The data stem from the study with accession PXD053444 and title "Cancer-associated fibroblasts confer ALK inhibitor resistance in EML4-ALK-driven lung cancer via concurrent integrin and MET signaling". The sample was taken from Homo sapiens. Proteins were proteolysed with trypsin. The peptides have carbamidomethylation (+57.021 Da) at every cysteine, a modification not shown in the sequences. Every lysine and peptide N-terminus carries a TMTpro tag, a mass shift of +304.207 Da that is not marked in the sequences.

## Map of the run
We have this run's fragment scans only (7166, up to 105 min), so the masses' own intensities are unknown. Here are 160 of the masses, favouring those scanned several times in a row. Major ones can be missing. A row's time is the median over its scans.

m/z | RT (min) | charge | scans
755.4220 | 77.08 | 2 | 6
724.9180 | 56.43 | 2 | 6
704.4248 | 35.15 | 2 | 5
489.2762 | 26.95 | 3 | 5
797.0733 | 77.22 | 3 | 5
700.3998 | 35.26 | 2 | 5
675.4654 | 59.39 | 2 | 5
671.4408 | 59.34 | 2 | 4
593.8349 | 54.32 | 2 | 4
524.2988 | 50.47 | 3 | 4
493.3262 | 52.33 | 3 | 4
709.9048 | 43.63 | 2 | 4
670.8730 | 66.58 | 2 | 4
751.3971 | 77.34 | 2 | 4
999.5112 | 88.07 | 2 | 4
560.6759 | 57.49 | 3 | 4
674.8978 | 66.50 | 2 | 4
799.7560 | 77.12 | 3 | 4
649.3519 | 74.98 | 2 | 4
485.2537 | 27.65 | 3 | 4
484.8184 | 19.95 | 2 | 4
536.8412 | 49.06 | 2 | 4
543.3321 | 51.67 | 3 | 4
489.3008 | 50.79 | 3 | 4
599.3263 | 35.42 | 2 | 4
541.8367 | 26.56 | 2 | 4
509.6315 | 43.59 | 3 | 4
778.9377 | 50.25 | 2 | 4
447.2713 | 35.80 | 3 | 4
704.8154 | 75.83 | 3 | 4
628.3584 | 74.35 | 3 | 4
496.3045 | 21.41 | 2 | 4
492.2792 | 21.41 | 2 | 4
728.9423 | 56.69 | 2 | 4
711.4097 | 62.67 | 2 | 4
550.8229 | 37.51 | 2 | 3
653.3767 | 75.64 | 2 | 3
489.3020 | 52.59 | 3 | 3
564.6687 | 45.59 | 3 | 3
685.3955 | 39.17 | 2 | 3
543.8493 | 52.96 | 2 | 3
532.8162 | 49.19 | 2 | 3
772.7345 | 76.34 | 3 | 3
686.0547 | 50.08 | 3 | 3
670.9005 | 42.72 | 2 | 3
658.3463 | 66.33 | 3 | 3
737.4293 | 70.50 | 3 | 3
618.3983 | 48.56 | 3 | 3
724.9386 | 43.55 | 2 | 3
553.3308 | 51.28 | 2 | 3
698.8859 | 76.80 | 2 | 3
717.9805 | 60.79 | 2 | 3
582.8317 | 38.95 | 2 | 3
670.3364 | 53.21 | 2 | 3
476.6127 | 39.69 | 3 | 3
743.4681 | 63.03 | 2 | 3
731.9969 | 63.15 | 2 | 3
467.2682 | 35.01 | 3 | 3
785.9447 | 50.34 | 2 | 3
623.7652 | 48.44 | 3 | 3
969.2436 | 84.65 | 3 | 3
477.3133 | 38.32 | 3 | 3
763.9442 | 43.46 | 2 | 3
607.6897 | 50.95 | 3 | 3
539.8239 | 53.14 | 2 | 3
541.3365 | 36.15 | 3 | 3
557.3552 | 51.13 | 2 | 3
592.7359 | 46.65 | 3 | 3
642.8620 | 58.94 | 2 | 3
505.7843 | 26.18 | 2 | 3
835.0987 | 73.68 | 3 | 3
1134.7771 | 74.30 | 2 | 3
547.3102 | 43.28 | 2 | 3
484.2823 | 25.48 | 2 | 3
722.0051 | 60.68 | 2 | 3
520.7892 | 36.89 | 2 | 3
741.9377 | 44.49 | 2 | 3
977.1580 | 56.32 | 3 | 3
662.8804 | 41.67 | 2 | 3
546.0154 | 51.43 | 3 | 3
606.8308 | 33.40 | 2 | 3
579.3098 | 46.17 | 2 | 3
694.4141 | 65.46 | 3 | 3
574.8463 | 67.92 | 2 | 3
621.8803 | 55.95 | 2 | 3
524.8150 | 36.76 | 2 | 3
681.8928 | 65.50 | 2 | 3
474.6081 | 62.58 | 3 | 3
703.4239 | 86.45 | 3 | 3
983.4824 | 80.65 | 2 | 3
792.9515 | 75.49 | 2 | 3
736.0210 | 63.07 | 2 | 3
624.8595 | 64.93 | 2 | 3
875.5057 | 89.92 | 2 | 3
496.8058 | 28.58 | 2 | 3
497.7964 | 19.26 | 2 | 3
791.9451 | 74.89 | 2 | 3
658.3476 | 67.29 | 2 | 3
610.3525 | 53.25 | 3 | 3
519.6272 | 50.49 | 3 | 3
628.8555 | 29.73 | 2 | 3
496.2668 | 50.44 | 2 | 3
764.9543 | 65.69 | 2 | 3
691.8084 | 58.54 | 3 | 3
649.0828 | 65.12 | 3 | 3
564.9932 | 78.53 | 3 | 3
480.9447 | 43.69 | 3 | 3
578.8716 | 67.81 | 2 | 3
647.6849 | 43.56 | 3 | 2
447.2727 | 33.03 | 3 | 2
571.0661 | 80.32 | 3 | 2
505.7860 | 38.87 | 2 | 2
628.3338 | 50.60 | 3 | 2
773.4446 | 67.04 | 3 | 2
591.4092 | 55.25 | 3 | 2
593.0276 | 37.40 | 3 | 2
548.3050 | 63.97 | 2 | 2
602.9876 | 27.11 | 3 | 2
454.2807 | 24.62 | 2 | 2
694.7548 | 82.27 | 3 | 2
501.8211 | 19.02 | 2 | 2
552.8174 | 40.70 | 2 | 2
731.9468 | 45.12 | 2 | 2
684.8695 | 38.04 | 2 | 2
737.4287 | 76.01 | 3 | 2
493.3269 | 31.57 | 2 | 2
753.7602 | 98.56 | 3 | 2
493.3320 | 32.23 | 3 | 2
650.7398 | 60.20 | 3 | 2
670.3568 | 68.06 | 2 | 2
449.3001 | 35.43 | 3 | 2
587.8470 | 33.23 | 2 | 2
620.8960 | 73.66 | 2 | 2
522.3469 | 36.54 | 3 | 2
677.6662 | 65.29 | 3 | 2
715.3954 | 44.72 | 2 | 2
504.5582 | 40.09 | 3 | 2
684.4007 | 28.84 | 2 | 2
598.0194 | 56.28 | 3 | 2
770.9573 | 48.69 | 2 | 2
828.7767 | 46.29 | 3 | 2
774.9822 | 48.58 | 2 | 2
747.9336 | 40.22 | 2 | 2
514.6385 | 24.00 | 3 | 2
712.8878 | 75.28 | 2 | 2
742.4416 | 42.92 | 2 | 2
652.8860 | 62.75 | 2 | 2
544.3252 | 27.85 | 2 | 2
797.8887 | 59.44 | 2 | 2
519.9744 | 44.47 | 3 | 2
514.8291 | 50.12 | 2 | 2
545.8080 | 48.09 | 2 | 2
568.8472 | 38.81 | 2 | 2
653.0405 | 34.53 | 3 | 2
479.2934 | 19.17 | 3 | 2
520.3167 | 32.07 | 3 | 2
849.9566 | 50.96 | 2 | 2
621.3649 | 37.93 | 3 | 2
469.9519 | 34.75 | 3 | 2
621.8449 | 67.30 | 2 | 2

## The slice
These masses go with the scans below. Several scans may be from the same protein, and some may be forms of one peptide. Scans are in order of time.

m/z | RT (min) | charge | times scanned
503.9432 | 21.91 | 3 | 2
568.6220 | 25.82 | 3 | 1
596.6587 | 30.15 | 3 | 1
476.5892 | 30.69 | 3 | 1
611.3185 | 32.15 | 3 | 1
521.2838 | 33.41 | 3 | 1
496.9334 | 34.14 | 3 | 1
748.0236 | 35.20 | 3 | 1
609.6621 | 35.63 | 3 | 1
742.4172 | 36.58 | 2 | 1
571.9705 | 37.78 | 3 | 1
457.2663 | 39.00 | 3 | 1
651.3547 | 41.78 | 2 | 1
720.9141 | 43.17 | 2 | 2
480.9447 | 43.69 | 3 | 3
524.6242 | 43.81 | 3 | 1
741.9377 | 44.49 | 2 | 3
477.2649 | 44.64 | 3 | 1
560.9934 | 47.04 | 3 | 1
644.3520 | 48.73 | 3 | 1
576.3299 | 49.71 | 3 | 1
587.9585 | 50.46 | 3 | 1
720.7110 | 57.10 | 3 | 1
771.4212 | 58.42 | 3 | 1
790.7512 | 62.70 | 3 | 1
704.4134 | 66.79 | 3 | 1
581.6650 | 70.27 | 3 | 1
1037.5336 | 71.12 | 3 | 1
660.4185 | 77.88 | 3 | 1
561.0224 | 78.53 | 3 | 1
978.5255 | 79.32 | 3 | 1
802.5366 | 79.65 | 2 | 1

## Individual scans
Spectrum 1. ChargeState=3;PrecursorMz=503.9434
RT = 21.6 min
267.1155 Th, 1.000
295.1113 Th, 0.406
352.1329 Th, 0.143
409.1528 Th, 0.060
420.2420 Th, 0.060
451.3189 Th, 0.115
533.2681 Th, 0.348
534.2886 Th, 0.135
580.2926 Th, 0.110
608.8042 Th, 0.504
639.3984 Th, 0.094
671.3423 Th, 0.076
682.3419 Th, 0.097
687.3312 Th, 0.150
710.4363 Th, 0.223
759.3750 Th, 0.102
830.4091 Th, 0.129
Call: DNHEASTK (almost certain, 99%)
From: PC4 and SFRS1-interacting protein (PSIP1, O75475)
Fragment assignments: 420.2420 b_1 | 451.3189 y_1 | 534.2886 b_2 | 639.3984 y_3 | 671.3423 b_3 | 710.4363 y_4

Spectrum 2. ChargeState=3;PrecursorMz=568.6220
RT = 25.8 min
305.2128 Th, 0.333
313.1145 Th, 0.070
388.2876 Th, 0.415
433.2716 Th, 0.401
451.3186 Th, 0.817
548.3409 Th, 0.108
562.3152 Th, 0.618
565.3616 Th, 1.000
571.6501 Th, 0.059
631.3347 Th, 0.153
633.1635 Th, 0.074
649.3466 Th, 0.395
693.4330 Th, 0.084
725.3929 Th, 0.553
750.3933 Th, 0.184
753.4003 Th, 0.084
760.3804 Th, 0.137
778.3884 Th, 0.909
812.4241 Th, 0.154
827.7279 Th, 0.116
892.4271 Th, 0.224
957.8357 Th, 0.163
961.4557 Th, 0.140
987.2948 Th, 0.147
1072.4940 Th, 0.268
Call: QESENSCNK (almost certain, 99%)
From: Protein PRRC2C (PRRC2C, Q9Y520)
Fragment assignments: 305.2128 intact tag | 433.2716 b_1 | 451.3186 y_1 | 548.3409 y_2-NH3 | 562.3152 b_2 | 565.3616 y_2 | 631.3347 b_3-H2O | 649.3466 b_3 | 725.3929 y_3 | 750.3933 a_4 | 760.3804 b_4-H2O | 778.3884 b_4 | 812.4241 y_4 | 892.4271 b_5 | 961.4557 b_6-H2O

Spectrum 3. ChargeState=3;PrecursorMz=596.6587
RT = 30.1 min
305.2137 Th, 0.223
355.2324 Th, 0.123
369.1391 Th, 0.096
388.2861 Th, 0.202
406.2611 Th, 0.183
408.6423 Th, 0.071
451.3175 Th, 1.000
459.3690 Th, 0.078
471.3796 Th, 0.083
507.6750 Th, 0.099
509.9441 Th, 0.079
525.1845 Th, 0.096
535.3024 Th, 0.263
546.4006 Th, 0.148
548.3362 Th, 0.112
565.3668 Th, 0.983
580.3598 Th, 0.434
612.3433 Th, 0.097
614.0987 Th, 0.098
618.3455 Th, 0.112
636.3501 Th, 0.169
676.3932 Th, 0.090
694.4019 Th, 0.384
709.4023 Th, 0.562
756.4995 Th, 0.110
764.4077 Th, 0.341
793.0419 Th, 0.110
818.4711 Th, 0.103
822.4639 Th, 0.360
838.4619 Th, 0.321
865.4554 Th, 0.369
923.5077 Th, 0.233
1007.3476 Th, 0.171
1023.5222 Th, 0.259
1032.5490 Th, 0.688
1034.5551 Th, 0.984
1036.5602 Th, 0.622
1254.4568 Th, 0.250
Call: TETQTTGAENK (almost certain, 99%)
From: Kanadaptin (SLC4A1AP, Q9BWU0)
Fragment assignments: 305.2137 intact tag | 406.2611 b_1 | 451.3175 y_1 | 535.3024 b_2 | 548.3362 y_2-NH3 | 618.3455 b_3-H2O | 636.3501 b_3 | 676.3932 y_3-H2O | 694.4019 y_3 | 764.4077 b_4 | 822.4639 y_5 | 865.4554 b_5 | 923.5077 y_6 | 1023.5222 b_7

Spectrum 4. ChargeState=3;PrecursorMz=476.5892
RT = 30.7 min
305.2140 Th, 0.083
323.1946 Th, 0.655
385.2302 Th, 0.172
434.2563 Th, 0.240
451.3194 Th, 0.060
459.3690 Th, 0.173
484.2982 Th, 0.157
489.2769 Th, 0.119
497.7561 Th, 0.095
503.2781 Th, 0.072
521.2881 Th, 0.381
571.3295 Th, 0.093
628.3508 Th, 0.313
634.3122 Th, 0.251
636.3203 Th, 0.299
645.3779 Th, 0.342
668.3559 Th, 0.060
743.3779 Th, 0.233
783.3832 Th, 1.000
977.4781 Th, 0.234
Call: ESFDGSVRAR (more likely than not, 80%) or something else (less likely, 20%)
From: Nucleolin (NCL, P19338), if the peptide is right
Fragment assignments: 305.2140 intact tag | 323.1946 y_6^2 | 385.2302 y_3-NH3 | 434.2563 b_1 | 484.2982 y_4-NH3 | 497.7561 y_9^2 | 503.2781 b_2-H2O | 521.2881 b_2 | 571.3295 y_5-NH3 | 628.3508 y_6-NH3 | 645.3779 y_6 | 668.3559 b_3 | 743.3779 y_7-NH3 | 783.3832 b_4 | 977.4781 y_9-NH3

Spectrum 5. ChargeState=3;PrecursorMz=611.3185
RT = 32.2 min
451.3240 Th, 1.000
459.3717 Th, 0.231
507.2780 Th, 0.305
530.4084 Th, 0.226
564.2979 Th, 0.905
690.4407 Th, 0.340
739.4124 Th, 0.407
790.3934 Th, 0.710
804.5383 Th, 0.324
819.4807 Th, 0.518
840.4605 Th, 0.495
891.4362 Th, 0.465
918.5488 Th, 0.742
Call: SDGPETTTQCK (almost certain, 99%)
From: Nucleolar protein 8 (NOL8, Q76FK4)
Fragment assignments: 451.3240 y_1 | 507.2780 b_2 | 564.2979 b_3 | 739.4124 y_3 | 790.3934 b_5 | 840.4605 y_4 | 891.4362 b_6

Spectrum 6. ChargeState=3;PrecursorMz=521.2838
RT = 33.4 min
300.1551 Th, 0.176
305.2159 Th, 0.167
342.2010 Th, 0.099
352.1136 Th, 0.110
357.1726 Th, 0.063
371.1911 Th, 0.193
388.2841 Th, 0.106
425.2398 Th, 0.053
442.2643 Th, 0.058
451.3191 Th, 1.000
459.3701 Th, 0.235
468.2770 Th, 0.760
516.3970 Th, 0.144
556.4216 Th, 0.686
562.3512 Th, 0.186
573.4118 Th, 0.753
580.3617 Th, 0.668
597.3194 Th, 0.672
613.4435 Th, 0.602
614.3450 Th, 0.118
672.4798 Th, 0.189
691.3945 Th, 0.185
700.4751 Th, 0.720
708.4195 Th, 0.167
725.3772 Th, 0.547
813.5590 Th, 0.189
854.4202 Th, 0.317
Call: YEQEQEK (almost certain, 99%)
From: Translation initiation factor IF-2, mitochondrial (MTIF2, P46199)
Fragment assignments: 305.2159 intact tag | 451.3191 y_1 | 468.2770 b_1 | 562.3512 y_2-H2O | 580.3617 y_2 | 597.3194 b_2 | 691.3945 y_3-NH3 | 708.4195 y_3 | 725.3772 b_3 | 854.4202 b_4

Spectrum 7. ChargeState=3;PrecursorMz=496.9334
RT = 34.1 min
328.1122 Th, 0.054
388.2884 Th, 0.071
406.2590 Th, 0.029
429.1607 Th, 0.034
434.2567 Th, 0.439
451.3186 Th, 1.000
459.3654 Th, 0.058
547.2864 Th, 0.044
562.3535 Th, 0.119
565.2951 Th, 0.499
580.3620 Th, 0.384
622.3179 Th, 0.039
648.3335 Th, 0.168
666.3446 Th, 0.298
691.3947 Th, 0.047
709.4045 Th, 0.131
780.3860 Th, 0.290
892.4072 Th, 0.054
Call: EMTNEEK (almost certain, 99%)
From: DNA topoisomerase 1 (TOP1, P11387)
Fragment assignments: 406.2590 a_1 | 434.2567 b_1 | 451.3186 y_1 | 547.2864 b_2-H2O | 562.3535 y_2-H2O | 565.2951 b_2 | 580.3620 y_2 | 648.3335 b_3-H2O | 666.3446 b_3 | 691.3947 y_3-H2O | 709.4045 y_3 | 780.3860 b_4 | 892.4072 b_5-NH3

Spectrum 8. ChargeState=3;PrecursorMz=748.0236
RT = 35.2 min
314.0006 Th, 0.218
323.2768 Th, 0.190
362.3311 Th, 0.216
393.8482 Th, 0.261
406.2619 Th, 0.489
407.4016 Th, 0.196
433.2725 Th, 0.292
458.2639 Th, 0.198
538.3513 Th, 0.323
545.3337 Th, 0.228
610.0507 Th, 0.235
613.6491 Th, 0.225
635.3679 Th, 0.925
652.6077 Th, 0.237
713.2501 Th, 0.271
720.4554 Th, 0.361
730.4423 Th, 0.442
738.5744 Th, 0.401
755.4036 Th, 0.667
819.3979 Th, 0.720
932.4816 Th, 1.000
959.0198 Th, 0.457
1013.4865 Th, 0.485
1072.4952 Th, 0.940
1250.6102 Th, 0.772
Call: AGPECLHCEEGCSK (highly likely, 90%)
From: NF-X1-type zinc finger protein NFXL1 (NFXL1, Q6ZNB6)
Fragment assignments: 433.2725 b_2 | 538.3513 y_2 | 755.4036 y_4 | 819.3979 b_5 | 932.4816 b_6 | 1013.4865 y_6

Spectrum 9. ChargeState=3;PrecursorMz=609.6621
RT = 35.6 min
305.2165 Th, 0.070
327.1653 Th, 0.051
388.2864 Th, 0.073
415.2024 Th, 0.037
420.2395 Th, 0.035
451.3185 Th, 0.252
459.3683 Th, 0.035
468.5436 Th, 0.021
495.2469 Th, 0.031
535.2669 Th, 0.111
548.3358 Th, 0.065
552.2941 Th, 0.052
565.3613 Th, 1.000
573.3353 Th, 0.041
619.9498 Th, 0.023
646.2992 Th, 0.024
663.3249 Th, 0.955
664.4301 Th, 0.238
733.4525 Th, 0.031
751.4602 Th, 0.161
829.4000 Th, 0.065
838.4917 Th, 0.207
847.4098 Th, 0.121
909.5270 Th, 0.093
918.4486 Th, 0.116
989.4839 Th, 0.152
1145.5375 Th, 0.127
Call: DDQPSAASSVNK (almost certain, 99%)
From: Rho family-interacting cell polarization regulator 1 (RIPOR1, Q6ZS17)
Fragment assignments: 327.1653 int PSAA | 420.2395 b_1 | 451.3185 y_1 | 535.2669 b_2 | 548.3358 y_2-NH3 | 565.3613 y_2 | 646.2992 b_3-NH3 | 663.3249 b_3 | 664.4301 y_3 | 733.4525 y_4-H2O | 751.4602 y_4 | 829.4000 b_5-H2O | 838.4917 y_5 | 847.4098 b_5 | 909.5270 y_6 | 918.4486 b_6 | 989.4839 b_7 | 1145.5375 b_9-H2O

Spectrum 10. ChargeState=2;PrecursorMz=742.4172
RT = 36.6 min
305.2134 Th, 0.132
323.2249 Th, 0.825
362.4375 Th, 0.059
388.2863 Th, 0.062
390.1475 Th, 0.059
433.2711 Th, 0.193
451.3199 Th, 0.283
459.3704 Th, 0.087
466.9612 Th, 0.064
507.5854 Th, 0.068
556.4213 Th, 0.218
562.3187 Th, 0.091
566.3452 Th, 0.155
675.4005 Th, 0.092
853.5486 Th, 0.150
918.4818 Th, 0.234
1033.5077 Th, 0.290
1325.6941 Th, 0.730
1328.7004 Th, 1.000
Call: QELQDDK (highly likely, 85%) or something else (less likely, 15%)
From: Nucleoprotein TPR (TPR, P12270)
Fragment assignments: 305.2134 intact tag | 433.2711 b_1 | 451.3199 y_1 | 562.3187 b_2 | 566.3452 y_2 | 675.4005 b_3 | 918.4818 b_5 | 1033.5077 b_6

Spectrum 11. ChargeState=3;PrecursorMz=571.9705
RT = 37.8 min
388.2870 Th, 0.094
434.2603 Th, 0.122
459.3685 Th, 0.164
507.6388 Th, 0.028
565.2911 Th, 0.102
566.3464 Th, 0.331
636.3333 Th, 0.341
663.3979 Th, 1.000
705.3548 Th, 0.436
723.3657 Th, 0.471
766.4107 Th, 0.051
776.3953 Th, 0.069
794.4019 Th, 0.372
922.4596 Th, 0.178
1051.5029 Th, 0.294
Call: EMASAQEPDK (almost certain, 99%)
From: [F-actin]-monooxygenase MICAL2 (MICAL2, O94851)
Fragment assignments: 434.2603 b_1 | 565.2911 b_2 | 566.3464 y_2 | 636.3333 b_3 | 663.3979 y_3 | 705.3548 b_4-H2O | 723.3657 b_4 | 766.4107 a_5 | 776.3953 b_5-H2O | 794.4019 b_5 | 922.4596 b_6 | 1051.5029 b_7

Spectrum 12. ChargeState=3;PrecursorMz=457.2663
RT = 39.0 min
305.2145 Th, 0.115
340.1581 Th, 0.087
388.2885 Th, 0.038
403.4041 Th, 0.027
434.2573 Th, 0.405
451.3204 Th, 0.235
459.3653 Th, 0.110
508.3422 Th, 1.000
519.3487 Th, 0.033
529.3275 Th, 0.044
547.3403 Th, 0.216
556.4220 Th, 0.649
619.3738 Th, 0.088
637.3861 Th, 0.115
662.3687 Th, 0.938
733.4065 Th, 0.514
Call: EIDAEGK (almost certain, 99%)
From: Mitochondrial import receptor subunit TOM70 (TOMM70, O94826)
Fragment assignments: 305.2145 intact tag | 434.2573 b_1 | 451.3204 y_1 | 508.3422 y_2 | 519.3487 a_2 | 529.3275 b_2-H2O | 547.3403 b_2 | 619.3738 y_3-H2O | 637.3861 y_3 | 662.3687 b_3 | 733.4065 b_4

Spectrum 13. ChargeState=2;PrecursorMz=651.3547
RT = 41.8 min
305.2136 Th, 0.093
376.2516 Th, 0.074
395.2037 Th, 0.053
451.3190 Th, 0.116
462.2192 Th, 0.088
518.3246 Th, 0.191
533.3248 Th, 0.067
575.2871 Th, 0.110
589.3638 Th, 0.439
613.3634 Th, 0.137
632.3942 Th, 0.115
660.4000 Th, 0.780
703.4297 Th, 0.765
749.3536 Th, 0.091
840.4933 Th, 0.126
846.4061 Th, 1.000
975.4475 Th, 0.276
Call: VEVAHISGGE (highly likely, 90%)
From: Zinc finger and BTB domain-containing protein 11 (ZBTB11, O95625)
Fragment assignments: 305.2136 intact tag | 395.2037 int HISG | 462.2192 y_5 | 533.3248 b_2 | 632.3942 b_3 | 703.4297 b_4 | 840.4933 b_5

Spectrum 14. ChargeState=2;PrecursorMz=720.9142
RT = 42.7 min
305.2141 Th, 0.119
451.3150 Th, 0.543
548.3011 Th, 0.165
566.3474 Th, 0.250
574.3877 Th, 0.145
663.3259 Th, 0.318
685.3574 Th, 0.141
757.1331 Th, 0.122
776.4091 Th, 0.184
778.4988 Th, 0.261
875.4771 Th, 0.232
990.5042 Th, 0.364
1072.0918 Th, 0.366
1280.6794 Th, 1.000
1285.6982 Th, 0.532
Call: NEDLVDK (almost certain, 99%)
From: Ubiquitin thioesterase otulin (OTULIN, Q96BN8)
Fragment assignments: 305.2141 intact tag | 451.3150 y_1 | 548.3011 b_2 | 566.3474 y_2 | 663.3259 b_3 | 776.4091 b_4 | 778.4988 y_4 | 875.4771 b_5 | 990.5042 b_6

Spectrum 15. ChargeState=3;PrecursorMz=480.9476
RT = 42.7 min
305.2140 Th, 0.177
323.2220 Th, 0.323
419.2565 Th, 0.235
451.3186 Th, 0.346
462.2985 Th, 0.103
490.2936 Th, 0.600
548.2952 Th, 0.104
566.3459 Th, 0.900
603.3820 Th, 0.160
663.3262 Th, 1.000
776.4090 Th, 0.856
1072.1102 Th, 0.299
The same neutral mass as scan 14, at another charge and at about the same time. The peaks in common include that scan's b_2, b_3, b_4, y_1 and y_2.
Call: NEDLVDK (highly likely, 90%)
From: Ubiquitin thioesterase otulin (OTULIN, Q96BN8)
Fragment assignments: 305.2140 intact tag | 419.2565 b_1 | 451.3186 y_1 | 548.2952 b_2 | 566.3459 y_2 | 663.3262 b_3 | 776.4090 b_4

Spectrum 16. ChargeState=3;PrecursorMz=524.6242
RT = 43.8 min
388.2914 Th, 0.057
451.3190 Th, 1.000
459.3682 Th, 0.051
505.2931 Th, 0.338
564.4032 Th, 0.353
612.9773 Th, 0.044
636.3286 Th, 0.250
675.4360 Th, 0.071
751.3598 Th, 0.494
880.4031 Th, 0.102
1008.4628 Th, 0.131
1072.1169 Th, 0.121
Call: AEMDEQIK (almost certain, 99%)
From: Golgin subfamily A member 4 (GOLGA4, Q13439)
Fragment assignments: 451.3190 y_1 | 505.2931 b_2 | 564.4032 y_2 | 636.3286 b_3 | 675.4360 y_3-NH3 | 751.3598 b_4 | 880.4031 b_5 | 1008.4628 b_6

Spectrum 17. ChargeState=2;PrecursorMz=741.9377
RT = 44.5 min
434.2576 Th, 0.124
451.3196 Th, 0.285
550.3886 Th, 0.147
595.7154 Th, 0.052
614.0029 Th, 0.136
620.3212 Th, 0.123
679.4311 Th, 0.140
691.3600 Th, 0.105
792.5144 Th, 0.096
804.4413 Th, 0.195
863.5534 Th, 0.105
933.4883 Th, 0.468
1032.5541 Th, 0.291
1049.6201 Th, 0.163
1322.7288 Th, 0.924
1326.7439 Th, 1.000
Call: EGEALEVK (almost certain, 99%)
From: Mitochondrial import receptor subunit TOM70 (TOMM70, O94826)
Fragment assignments: 434.2576 b_1 | 451.3196 y_1 | 550.3886 y_2 | 620.3212 b_3 | 679.4311 y_3 | 691.3600 b_4 | 792.5144 y_4 | 804.4413 b_5 | 863.5534 y_5 | 933.4883 b_6 | 1032.5541 b_7 | 1049.6201 y_7

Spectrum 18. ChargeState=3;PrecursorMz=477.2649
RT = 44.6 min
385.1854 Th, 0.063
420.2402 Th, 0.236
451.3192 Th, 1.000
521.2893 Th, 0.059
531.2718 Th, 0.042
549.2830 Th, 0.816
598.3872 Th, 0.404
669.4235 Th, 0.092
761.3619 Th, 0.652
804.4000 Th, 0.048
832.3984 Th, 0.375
Call: DEPDAFK (almost certain, 99%)
From: Prolyl 4-hydroxylase subunit alpha-1 (P4HA1, P13674)
Fragment assignments: 420.2402 b_1 | 451.3192 y_1 | 521.2893 a_2 | 531.2718 b_2-H2O | 549.2830 b_2 | 598.3872 y_2 | 669.4235 y_3 | 761.3619 b_4 | 804.4000 a_5 | 832.3984 b_5

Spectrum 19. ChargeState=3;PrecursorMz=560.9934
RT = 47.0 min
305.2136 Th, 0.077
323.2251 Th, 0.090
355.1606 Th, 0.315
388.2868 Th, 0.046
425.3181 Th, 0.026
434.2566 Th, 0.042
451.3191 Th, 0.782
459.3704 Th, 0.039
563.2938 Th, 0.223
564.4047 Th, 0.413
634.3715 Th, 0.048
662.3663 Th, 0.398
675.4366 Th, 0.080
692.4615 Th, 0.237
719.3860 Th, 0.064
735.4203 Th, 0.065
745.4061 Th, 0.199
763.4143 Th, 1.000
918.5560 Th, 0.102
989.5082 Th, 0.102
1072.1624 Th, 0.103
Call: EEVTPEQLK (almost certain, 99%)
From: Probable U3 small nucleolar RNA-associated protein 11 (UTP11, Q9Y3A2)
Fragment assignments: 305.2136 intact tag | 355.1606 int PEQ | 434.2566 b_1 | 451.3191 y_1 | 563.2938 b_2 | 564.4047 y_2 | 634.3715 a_3 | 662.3663 b_3 | 675.4366 y_3-NH3 | 692.4615 y_3 | 735.4203 a_4 | 745.4061 b_4-H2O | 763.4143 b_4 | 918.5560 y_5 | 989.5082 b_6

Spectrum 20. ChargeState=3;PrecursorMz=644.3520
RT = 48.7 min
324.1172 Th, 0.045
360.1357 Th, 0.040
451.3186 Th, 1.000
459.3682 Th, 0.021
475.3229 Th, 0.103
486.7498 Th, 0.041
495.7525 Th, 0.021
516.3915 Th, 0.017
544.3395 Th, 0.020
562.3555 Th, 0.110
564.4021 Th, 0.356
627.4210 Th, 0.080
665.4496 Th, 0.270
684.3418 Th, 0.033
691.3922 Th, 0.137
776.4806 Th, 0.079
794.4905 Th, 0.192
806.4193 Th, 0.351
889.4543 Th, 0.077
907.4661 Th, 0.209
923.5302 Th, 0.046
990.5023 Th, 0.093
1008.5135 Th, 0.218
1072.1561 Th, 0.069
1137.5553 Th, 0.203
Call: GLSEDTTEETLK (almost certain, 99%)
From: Nucleolin (NCL, P19338)
Fragment assignments: 451.3186 y_1 | 475.3229 b_2 | 544.3395 b_3-H2O | 562.3555 b_3 | 564.4021 y_2 | 665.4496 y_3 | 691.3922 b_4 | 776.4806 y_4-H2O | 794.4905 y_4 | 806.4193 b_5 | 889.4543 b_6-H2O | 907.4661 b_6 | 923.5302 y_5 | 990.5023 b_7-H2O | 1008.5135 b_7 | 1137.5553 b_8

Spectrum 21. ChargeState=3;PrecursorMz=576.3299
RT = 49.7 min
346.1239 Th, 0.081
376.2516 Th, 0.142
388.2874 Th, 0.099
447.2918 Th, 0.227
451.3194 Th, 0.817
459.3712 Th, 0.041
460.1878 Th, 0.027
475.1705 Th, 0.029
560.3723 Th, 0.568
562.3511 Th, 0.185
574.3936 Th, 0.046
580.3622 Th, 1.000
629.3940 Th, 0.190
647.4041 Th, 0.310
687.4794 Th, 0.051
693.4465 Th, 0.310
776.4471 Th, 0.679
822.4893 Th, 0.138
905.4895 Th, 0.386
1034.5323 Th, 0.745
Call: AALSEEELEK (almost certain, 99%)
From: Eukaryotic translation initiation factor 4 gamma 1 (EIF4G1, Q04637)
Fragment assignments: 346.1239 int SEE | 376.2516 b_1 | 447.2918 b_2 | 451.3194 y_1 | 475.1705 int SEEE | 560.3723 b_3 | 562.3511 y_2-H2O | 580.3622 y_2 | 629.3940 b_4-H2O | 647.4041 b_4 | 693.4465 y_3 | 776.4471 b_5 | 822.4893 y_4 | 905.4895 b_6 | 1034.5323 b_7

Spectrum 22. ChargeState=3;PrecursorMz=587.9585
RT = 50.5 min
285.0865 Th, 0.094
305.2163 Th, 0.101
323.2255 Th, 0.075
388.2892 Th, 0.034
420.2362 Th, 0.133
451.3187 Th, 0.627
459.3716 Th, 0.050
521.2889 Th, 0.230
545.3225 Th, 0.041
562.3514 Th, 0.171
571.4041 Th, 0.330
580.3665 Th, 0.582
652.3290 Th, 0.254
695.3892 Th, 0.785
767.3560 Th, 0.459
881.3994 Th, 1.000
Call: DTMDNWDEK (almost certain, 99%)
From: Zinc finger CCCH domain-containing protein 15 (ZC3H15, Q8WU90)
Fragment assignments: 305.2163 intact tag | 451.3187 y_1 | 521.2889 b_2 | 562.3514 y_2-H2O | 580.3665 y_2 | 652.3290 b_3 | 695.3892 y_3 | 767.3560 b_4 | 881.3994 b_5

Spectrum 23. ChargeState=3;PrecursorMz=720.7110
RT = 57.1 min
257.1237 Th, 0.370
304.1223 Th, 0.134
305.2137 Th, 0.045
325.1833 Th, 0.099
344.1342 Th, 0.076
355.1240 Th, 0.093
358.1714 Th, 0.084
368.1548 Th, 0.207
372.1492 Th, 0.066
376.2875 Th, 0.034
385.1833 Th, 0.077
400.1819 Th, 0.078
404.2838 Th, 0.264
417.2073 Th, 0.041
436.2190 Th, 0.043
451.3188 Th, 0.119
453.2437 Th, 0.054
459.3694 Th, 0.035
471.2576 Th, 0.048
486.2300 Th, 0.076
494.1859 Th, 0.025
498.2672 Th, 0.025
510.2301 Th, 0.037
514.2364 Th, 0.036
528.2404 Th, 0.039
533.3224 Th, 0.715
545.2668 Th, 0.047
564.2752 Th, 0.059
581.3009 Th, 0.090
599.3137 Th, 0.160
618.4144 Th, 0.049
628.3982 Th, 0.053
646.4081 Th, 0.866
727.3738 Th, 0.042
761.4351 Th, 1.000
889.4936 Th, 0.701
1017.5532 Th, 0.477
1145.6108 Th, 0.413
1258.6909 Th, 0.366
Call: VEIDQQQLTQQQLNGN (almost certain, 99%)
From: PHD finger protein 6 (PHF6, Q8IWS0)
Fragment assignments: 257.1237 int QQ | 304.1223 y_3 | 305.2137 intact tag | 358.1714 int TQQ | 372.1492 int DQQ | 376.2875 a_1 | 385.1833 int QQQ | 400.1819 y_4-NH3 | 404.2838 b_1 | 417.2073 y_4 | 471.2576 int QQLT | 486.2300 int TQQQ | 498.2672 int QQQL | 528.2404 y_5-NH3 | 533.3224 b_2 | 545.2668 y_5 | 618.4144 a_3 | 628.3982 b_3-H2O | 646.4081 b_3 | 761.4351 b_4 | 889.4936 b_5 | 1017.5532 b_6 | 1145.6108 b_7 | 1258.6909 b_8

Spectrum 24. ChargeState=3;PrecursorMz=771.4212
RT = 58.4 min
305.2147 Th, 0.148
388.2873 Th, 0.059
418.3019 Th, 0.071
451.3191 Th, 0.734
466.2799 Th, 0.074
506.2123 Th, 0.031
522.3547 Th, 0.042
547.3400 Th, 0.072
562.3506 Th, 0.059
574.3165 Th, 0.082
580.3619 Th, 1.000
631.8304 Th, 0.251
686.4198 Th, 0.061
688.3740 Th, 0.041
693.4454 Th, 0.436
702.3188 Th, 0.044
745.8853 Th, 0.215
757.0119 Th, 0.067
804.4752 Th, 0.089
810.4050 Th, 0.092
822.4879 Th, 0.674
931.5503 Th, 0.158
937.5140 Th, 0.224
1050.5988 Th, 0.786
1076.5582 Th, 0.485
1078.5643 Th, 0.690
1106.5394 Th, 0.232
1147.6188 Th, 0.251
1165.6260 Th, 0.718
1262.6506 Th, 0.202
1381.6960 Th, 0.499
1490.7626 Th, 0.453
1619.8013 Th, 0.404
Call: IERLDTDDLDEIEK (almost certain, 99%)
From: ATP-dependent RNA helicase DDX19A (DDX19A, Q9NUU7) (or a close relative)
Fragment assignments: 305.2147 intact tag | 418.3019 b_1 | 451.3191 y_1 | 466.2799 b_5^2 | 547.3400 b_2 | 562.3506 y_2-H2O | 574.3165 b_7^2 | 580.3619 y_2 | 631.8304 b_8^2 | 686.4198 b_3-NH3 | 688.3740 b_9^2 | 693.4454 y_3 | 745.8853 b_10^2 | 804.4752 y_4-H2O | 810.4050 b_11^2 | 822.4879 y_4 | 931.5503 b_5 | 937.5140 y_5 | 1050.5988 y_6 | 1147.6188 b_7 | 1165.6260 y_7 | 1262.6506 b_8 | 1381.6960 y_9 | 1490.7626 b_10 | 1619.8013 b_11

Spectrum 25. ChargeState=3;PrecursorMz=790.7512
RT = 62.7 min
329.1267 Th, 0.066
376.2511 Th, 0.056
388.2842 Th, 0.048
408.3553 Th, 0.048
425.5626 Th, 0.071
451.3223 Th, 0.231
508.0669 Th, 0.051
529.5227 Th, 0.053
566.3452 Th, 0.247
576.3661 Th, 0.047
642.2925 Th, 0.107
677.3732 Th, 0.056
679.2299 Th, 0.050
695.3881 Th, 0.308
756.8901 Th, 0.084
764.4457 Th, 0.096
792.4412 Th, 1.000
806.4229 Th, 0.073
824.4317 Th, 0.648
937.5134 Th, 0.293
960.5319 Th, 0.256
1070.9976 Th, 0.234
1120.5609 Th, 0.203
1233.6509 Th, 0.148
Call: ALSSEPACLAEIEEDK (almost certain, 99%)
From: DNA-dependent protein kinase catalytic subunit (PRKDC, P78527)
Fragment assignments: 329.1267 int PAC | 376.2511 b_1 | 451.3223 y_1 | 566.3452 y_2 | 576.3661 b_3 | 642.2925 int PACLAE | 677.3732 y_3-H2O | 695.3881 y_3 | 764.4457 a_5 | 792.4412 b_5 | 806.4229 y_4-H2O | 824.4317 y_4 | 937.5134 y_5 | 960.5319 b_7 | 1120.5609 b_8 | 1233.6509 b_9

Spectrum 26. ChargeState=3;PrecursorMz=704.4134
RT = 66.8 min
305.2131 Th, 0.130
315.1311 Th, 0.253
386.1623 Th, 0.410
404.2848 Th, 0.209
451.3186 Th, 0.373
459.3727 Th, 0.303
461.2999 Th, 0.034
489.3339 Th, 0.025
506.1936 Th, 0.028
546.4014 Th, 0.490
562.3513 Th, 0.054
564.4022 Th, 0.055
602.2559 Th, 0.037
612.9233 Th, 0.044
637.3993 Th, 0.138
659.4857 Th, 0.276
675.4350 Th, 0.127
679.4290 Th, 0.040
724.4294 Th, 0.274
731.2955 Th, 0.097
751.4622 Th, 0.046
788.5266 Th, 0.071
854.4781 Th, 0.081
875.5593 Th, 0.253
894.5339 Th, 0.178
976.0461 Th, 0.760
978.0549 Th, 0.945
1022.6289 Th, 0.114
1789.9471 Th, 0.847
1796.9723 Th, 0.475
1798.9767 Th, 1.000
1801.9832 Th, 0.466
Call: VGTLWREAGLSWK (almost certain, 99%)
From: Eukaryotic translation initiation factor 4 gamma 1 (EIF4G1, Q04637)
Fragment assignments: 305.2131 intact tag | 404.2848 b_1 | 451.3186 y_1 | 461.2999 b_2 | 562.3513 b_3 | 637.3993 y_2 | 675.4350 b_4 | 724.4294 y_3 | 854.4781 y_12^2 | 894.5339 y_5

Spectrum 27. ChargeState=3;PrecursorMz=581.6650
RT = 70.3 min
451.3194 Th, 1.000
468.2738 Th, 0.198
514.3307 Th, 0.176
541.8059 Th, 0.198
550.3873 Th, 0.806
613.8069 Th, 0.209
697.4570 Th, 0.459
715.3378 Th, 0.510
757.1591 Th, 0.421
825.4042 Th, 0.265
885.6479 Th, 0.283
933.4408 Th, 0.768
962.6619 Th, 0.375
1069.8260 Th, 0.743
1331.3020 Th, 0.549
Call: YSCFALFVK (almost certain, 99%)
From: DNA-dependent protein kinase catalytic subunit (PRKDC, P78527)
Fragment assignments: 451.3194 y_1 | 468.2738 b_1 | 550.3873 y_2 | 697.4570 y_3 | 715.3378 b_3 | 933.4408 b_5

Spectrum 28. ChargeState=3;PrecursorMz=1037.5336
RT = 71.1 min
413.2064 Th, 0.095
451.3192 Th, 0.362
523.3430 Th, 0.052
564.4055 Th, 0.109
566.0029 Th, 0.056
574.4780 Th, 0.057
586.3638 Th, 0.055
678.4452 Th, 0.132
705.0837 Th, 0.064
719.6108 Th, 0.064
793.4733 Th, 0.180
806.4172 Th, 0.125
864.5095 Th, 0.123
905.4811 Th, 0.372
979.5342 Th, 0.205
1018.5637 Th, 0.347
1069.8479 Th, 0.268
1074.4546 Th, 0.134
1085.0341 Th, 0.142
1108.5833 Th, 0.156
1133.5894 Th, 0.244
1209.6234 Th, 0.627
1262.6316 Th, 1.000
Call: LNNCVIDEPSIDNITEDADNLK (almost certain, 99%)
From: Transmembrane protein 200A (TMEM200A, Q86VY9)
Fragment assignments: 451.3192 y_1 | 564.4055 y_2 | 678.4452 y_3 | 793.4733 y_4 | 806.4172 b_4 | 864.5095 y_5 | 905.4811 b_5 | 979.5342 y_6 | 1018.5637 b_6 | 1108.5833 y_7 | 1133.5894 b_7 | 1209.6234 y_8 | 1262.6316 b_8

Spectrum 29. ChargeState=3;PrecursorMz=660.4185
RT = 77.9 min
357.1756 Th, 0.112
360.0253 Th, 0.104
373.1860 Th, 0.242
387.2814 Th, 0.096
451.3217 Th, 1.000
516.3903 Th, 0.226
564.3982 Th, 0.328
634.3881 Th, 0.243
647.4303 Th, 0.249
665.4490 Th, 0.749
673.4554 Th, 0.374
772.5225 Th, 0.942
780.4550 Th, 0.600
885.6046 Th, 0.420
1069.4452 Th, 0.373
Call: ALLAVIGADSVTLK (highly likely, 90%)
From: U3 small nucleolar RNA-associated protein 6 homolog (UTP6, Q9NYH9)
Fragment assignments: 357.1756 int IGAD | 451.3217 y_1 | 564.3982 y_2 | 665.4490 y_3 | 673.4554 b_4 | 772.5225 b_5 | 885.6046 b_6

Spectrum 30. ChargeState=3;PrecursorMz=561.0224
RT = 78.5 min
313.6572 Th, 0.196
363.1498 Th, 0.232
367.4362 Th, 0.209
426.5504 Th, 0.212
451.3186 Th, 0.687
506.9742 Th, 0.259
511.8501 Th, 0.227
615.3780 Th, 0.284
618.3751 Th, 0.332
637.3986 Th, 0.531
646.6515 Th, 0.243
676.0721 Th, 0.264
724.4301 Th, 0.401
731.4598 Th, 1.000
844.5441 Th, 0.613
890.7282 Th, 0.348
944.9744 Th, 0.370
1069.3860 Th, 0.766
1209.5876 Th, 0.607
Call: EALLLLSWK (highly likely, 95%)
From: Dipeptidyl peptidase 9 (DPP9, Q86TI2)
Fragment assignments: 451.3186 y_1 | 618.3751 b_3 | 637.3986 y_2 | 724.4301 y_3 | 731.4598 b_4 | 844.5441 b_5

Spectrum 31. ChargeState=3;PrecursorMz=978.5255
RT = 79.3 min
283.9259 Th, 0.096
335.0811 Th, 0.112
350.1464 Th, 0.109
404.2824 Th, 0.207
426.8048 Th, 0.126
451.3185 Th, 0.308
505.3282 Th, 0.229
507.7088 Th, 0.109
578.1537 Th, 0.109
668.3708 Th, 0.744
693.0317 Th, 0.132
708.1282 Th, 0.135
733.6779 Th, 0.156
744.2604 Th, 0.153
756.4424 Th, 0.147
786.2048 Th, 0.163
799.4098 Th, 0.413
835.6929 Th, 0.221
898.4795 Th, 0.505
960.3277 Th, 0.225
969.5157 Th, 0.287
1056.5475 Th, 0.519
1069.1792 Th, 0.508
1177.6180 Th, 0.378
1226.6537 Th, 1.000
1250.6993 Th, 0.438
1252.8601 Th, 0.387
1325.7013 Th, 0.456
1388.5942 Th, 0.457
Call: VTPGSTCAVFGLGGVGLSAVMGCK (highly likely, 90%)
From: All-trans-retinol dehydrogenase [NAD(+)] ADH1B (ADH1B, P00325) (or a close relative)
Fragment assignments: 404.2824 b_1 | 451.3185 y_1 | 505.3282 b_2 | 668.3708 y_3 | 799.4098 y_4 | 898.4795 y_5 | 969.5157 y_6 | 1056.5475 y_7 | 1177.6180 b_9 | 1226.6537 y_9

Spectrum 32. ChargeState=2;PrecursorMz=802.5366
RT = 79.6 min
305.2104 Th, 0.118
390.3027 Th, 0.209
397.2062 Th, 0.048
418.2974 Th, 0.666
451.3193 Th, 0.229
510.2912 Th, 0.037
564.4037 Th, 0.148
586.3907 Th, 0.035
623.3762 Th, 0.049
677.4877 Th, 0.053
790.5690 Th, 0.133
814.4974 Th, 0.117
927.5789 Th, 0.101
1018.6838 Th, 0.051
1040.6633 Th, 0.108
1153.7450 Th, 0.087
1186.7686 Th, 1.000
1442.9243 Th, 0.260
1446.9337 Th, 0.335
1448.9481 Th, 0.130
Call: IPALDLLIK (almost certain, 99%)
From: DNA-dependent protein kinase catalytic subunit (PRKDC, P78527)
Fragment assignments: 390.3027 a_1 | 397.2062 int PALD | 418.2974 b_1 | 451.3193 y_1 | 510.2912 int PALDL | 564.4037 y_2 | 586.3907 b_3 | 623.3762 int PALDLL | 677.4877 y_3 | 790.5690 y_4 | 814.4974 b_5 | 927.5789 b_6 | 1018.6838 y_6 | 1040.6633 b_7 | 1153.7450 b_8 | 1186.7686 y_8

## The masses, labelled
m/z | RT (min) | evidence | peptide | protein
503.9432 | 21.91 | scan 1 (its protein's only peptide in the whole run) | DNHEASTK | PSIP1 (rests on one peptide)
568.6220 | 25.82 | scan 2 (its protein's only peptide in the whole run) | QESENSCNK | PRRC2C (rests on one peptide)
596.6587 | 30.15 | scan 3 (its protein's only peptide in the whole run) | TETQTTGAENK | SLC4A1AP (rests on one peptide)
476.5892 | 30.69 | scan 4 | ESFDGSVRAR (uncertain) | NCL, if the peptide is right
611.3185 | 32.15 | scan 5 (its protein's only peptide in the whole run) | SDGPETTTQCK | NOL8 (rests on one peptide)
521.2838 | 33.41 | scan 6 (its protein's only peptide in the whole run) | YEQEQEK | MTIF2 (rests on one peptide)
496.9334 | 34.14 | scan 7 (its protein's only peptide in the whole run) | EMTNEEK | TOP1 (rests on one peptide)
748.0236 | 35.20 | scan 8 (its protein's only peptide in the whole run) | AGPECLHCEEGCSK | NFXL1 (rests on one peptide)
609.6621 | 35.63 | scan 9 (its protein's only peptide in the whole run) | DDQPSAASSVNK | RIPOR1 (rests on one peptide)
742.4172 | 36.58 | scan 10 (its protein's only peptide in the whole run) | QELQDDK | TPR (rests on one peptide)
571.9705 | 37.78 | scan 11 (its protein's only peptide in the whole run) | EMASAQEPDK | MICAL2 (rests on one peptide)
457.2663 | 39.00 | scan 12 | EIDAEGK | TOMM70
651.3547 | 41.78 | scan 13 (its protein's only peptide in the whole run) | VEVAHISGGE | ZBTB11 (rests on one peptide)
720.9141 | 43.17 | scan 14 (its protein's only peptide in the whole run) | NEDLVDK | OTULIN (rests on one peptide)
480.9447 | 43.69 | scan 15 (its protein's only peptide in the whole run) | NEDLVDK | OTULIN (rests on one peptide)
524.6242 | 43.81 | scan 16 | AEMDEQIK | GOLGA4
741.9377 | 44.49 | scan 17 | EGEALEVK | TOMM70
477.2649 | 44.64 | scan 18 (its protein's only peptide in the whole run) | DEPDAFK | P4HA1 (rests on one peptide)
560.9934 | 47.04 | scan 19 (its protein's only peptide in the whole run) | EEVTPEQLK | UTP11 (rests on one peptide)
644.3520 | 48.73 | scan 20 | GLSEDTTEETLK | NCL
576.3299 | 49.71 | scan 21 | AALSEEELEK | EIF4G1
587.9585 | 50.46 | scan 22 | DTMDNWDEK | ZC3H15
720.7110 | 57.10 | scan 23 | VEIDQQQLTQQQLNGN | PHF6
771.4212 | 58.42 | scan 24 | IERLDTDDLDEIEK | DDX19A (or a close relative)
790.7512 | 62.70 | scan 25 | ALSSEPACLAEIEEDK | PRKDC
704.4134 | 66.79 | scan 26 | VGTLWREAGLSWK | EIF4G1
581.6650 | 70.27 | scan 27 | YSCFALFVK | PRKDC
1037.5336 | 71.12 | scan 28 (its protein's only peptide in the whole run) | LNNCVIDEPSIDNITEDADNLK | TMEM200A (rests on one peptide)
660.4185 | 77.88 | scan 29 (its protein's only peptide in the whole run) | ALLAVIGADSVTLK | UTP6 (rests on one peptide)
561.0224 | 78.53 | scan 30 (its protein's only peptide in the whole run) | EALLLLSWK | DPP9 (rests on one peptide)
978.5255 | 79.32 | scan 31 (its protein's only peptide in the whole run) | VTPGSTCAVFGLGGVGLSAVMGCK | ADH1B (or a close relative) (rests on one peptide)
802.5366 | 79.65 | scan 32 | IPALDLLIK | PRKDC

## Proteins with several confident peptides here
- Scans 12 and 17: 2 peptides of Mitochondrial import receptor subunit TOM70 (TOMM70, O94826). These scans cover residues 286-293 and 320-326 of its 608 residues.
- Scans 21 and 26: 2 peptides of Eukaryotic translation initiation factor 4 gamma 1 (EIF4G1, Q04637). These scans cover residues 1235-1244 and 1392-1404 of its 1599 residues.
- Scans 25, 27 and 32: 3 peptides of DNA-dependent protein kinase catalytic subunit (PRKDC, P78527). These scans cover residues 125-133, 701-709 and 3340-3355 of its 4128 residues.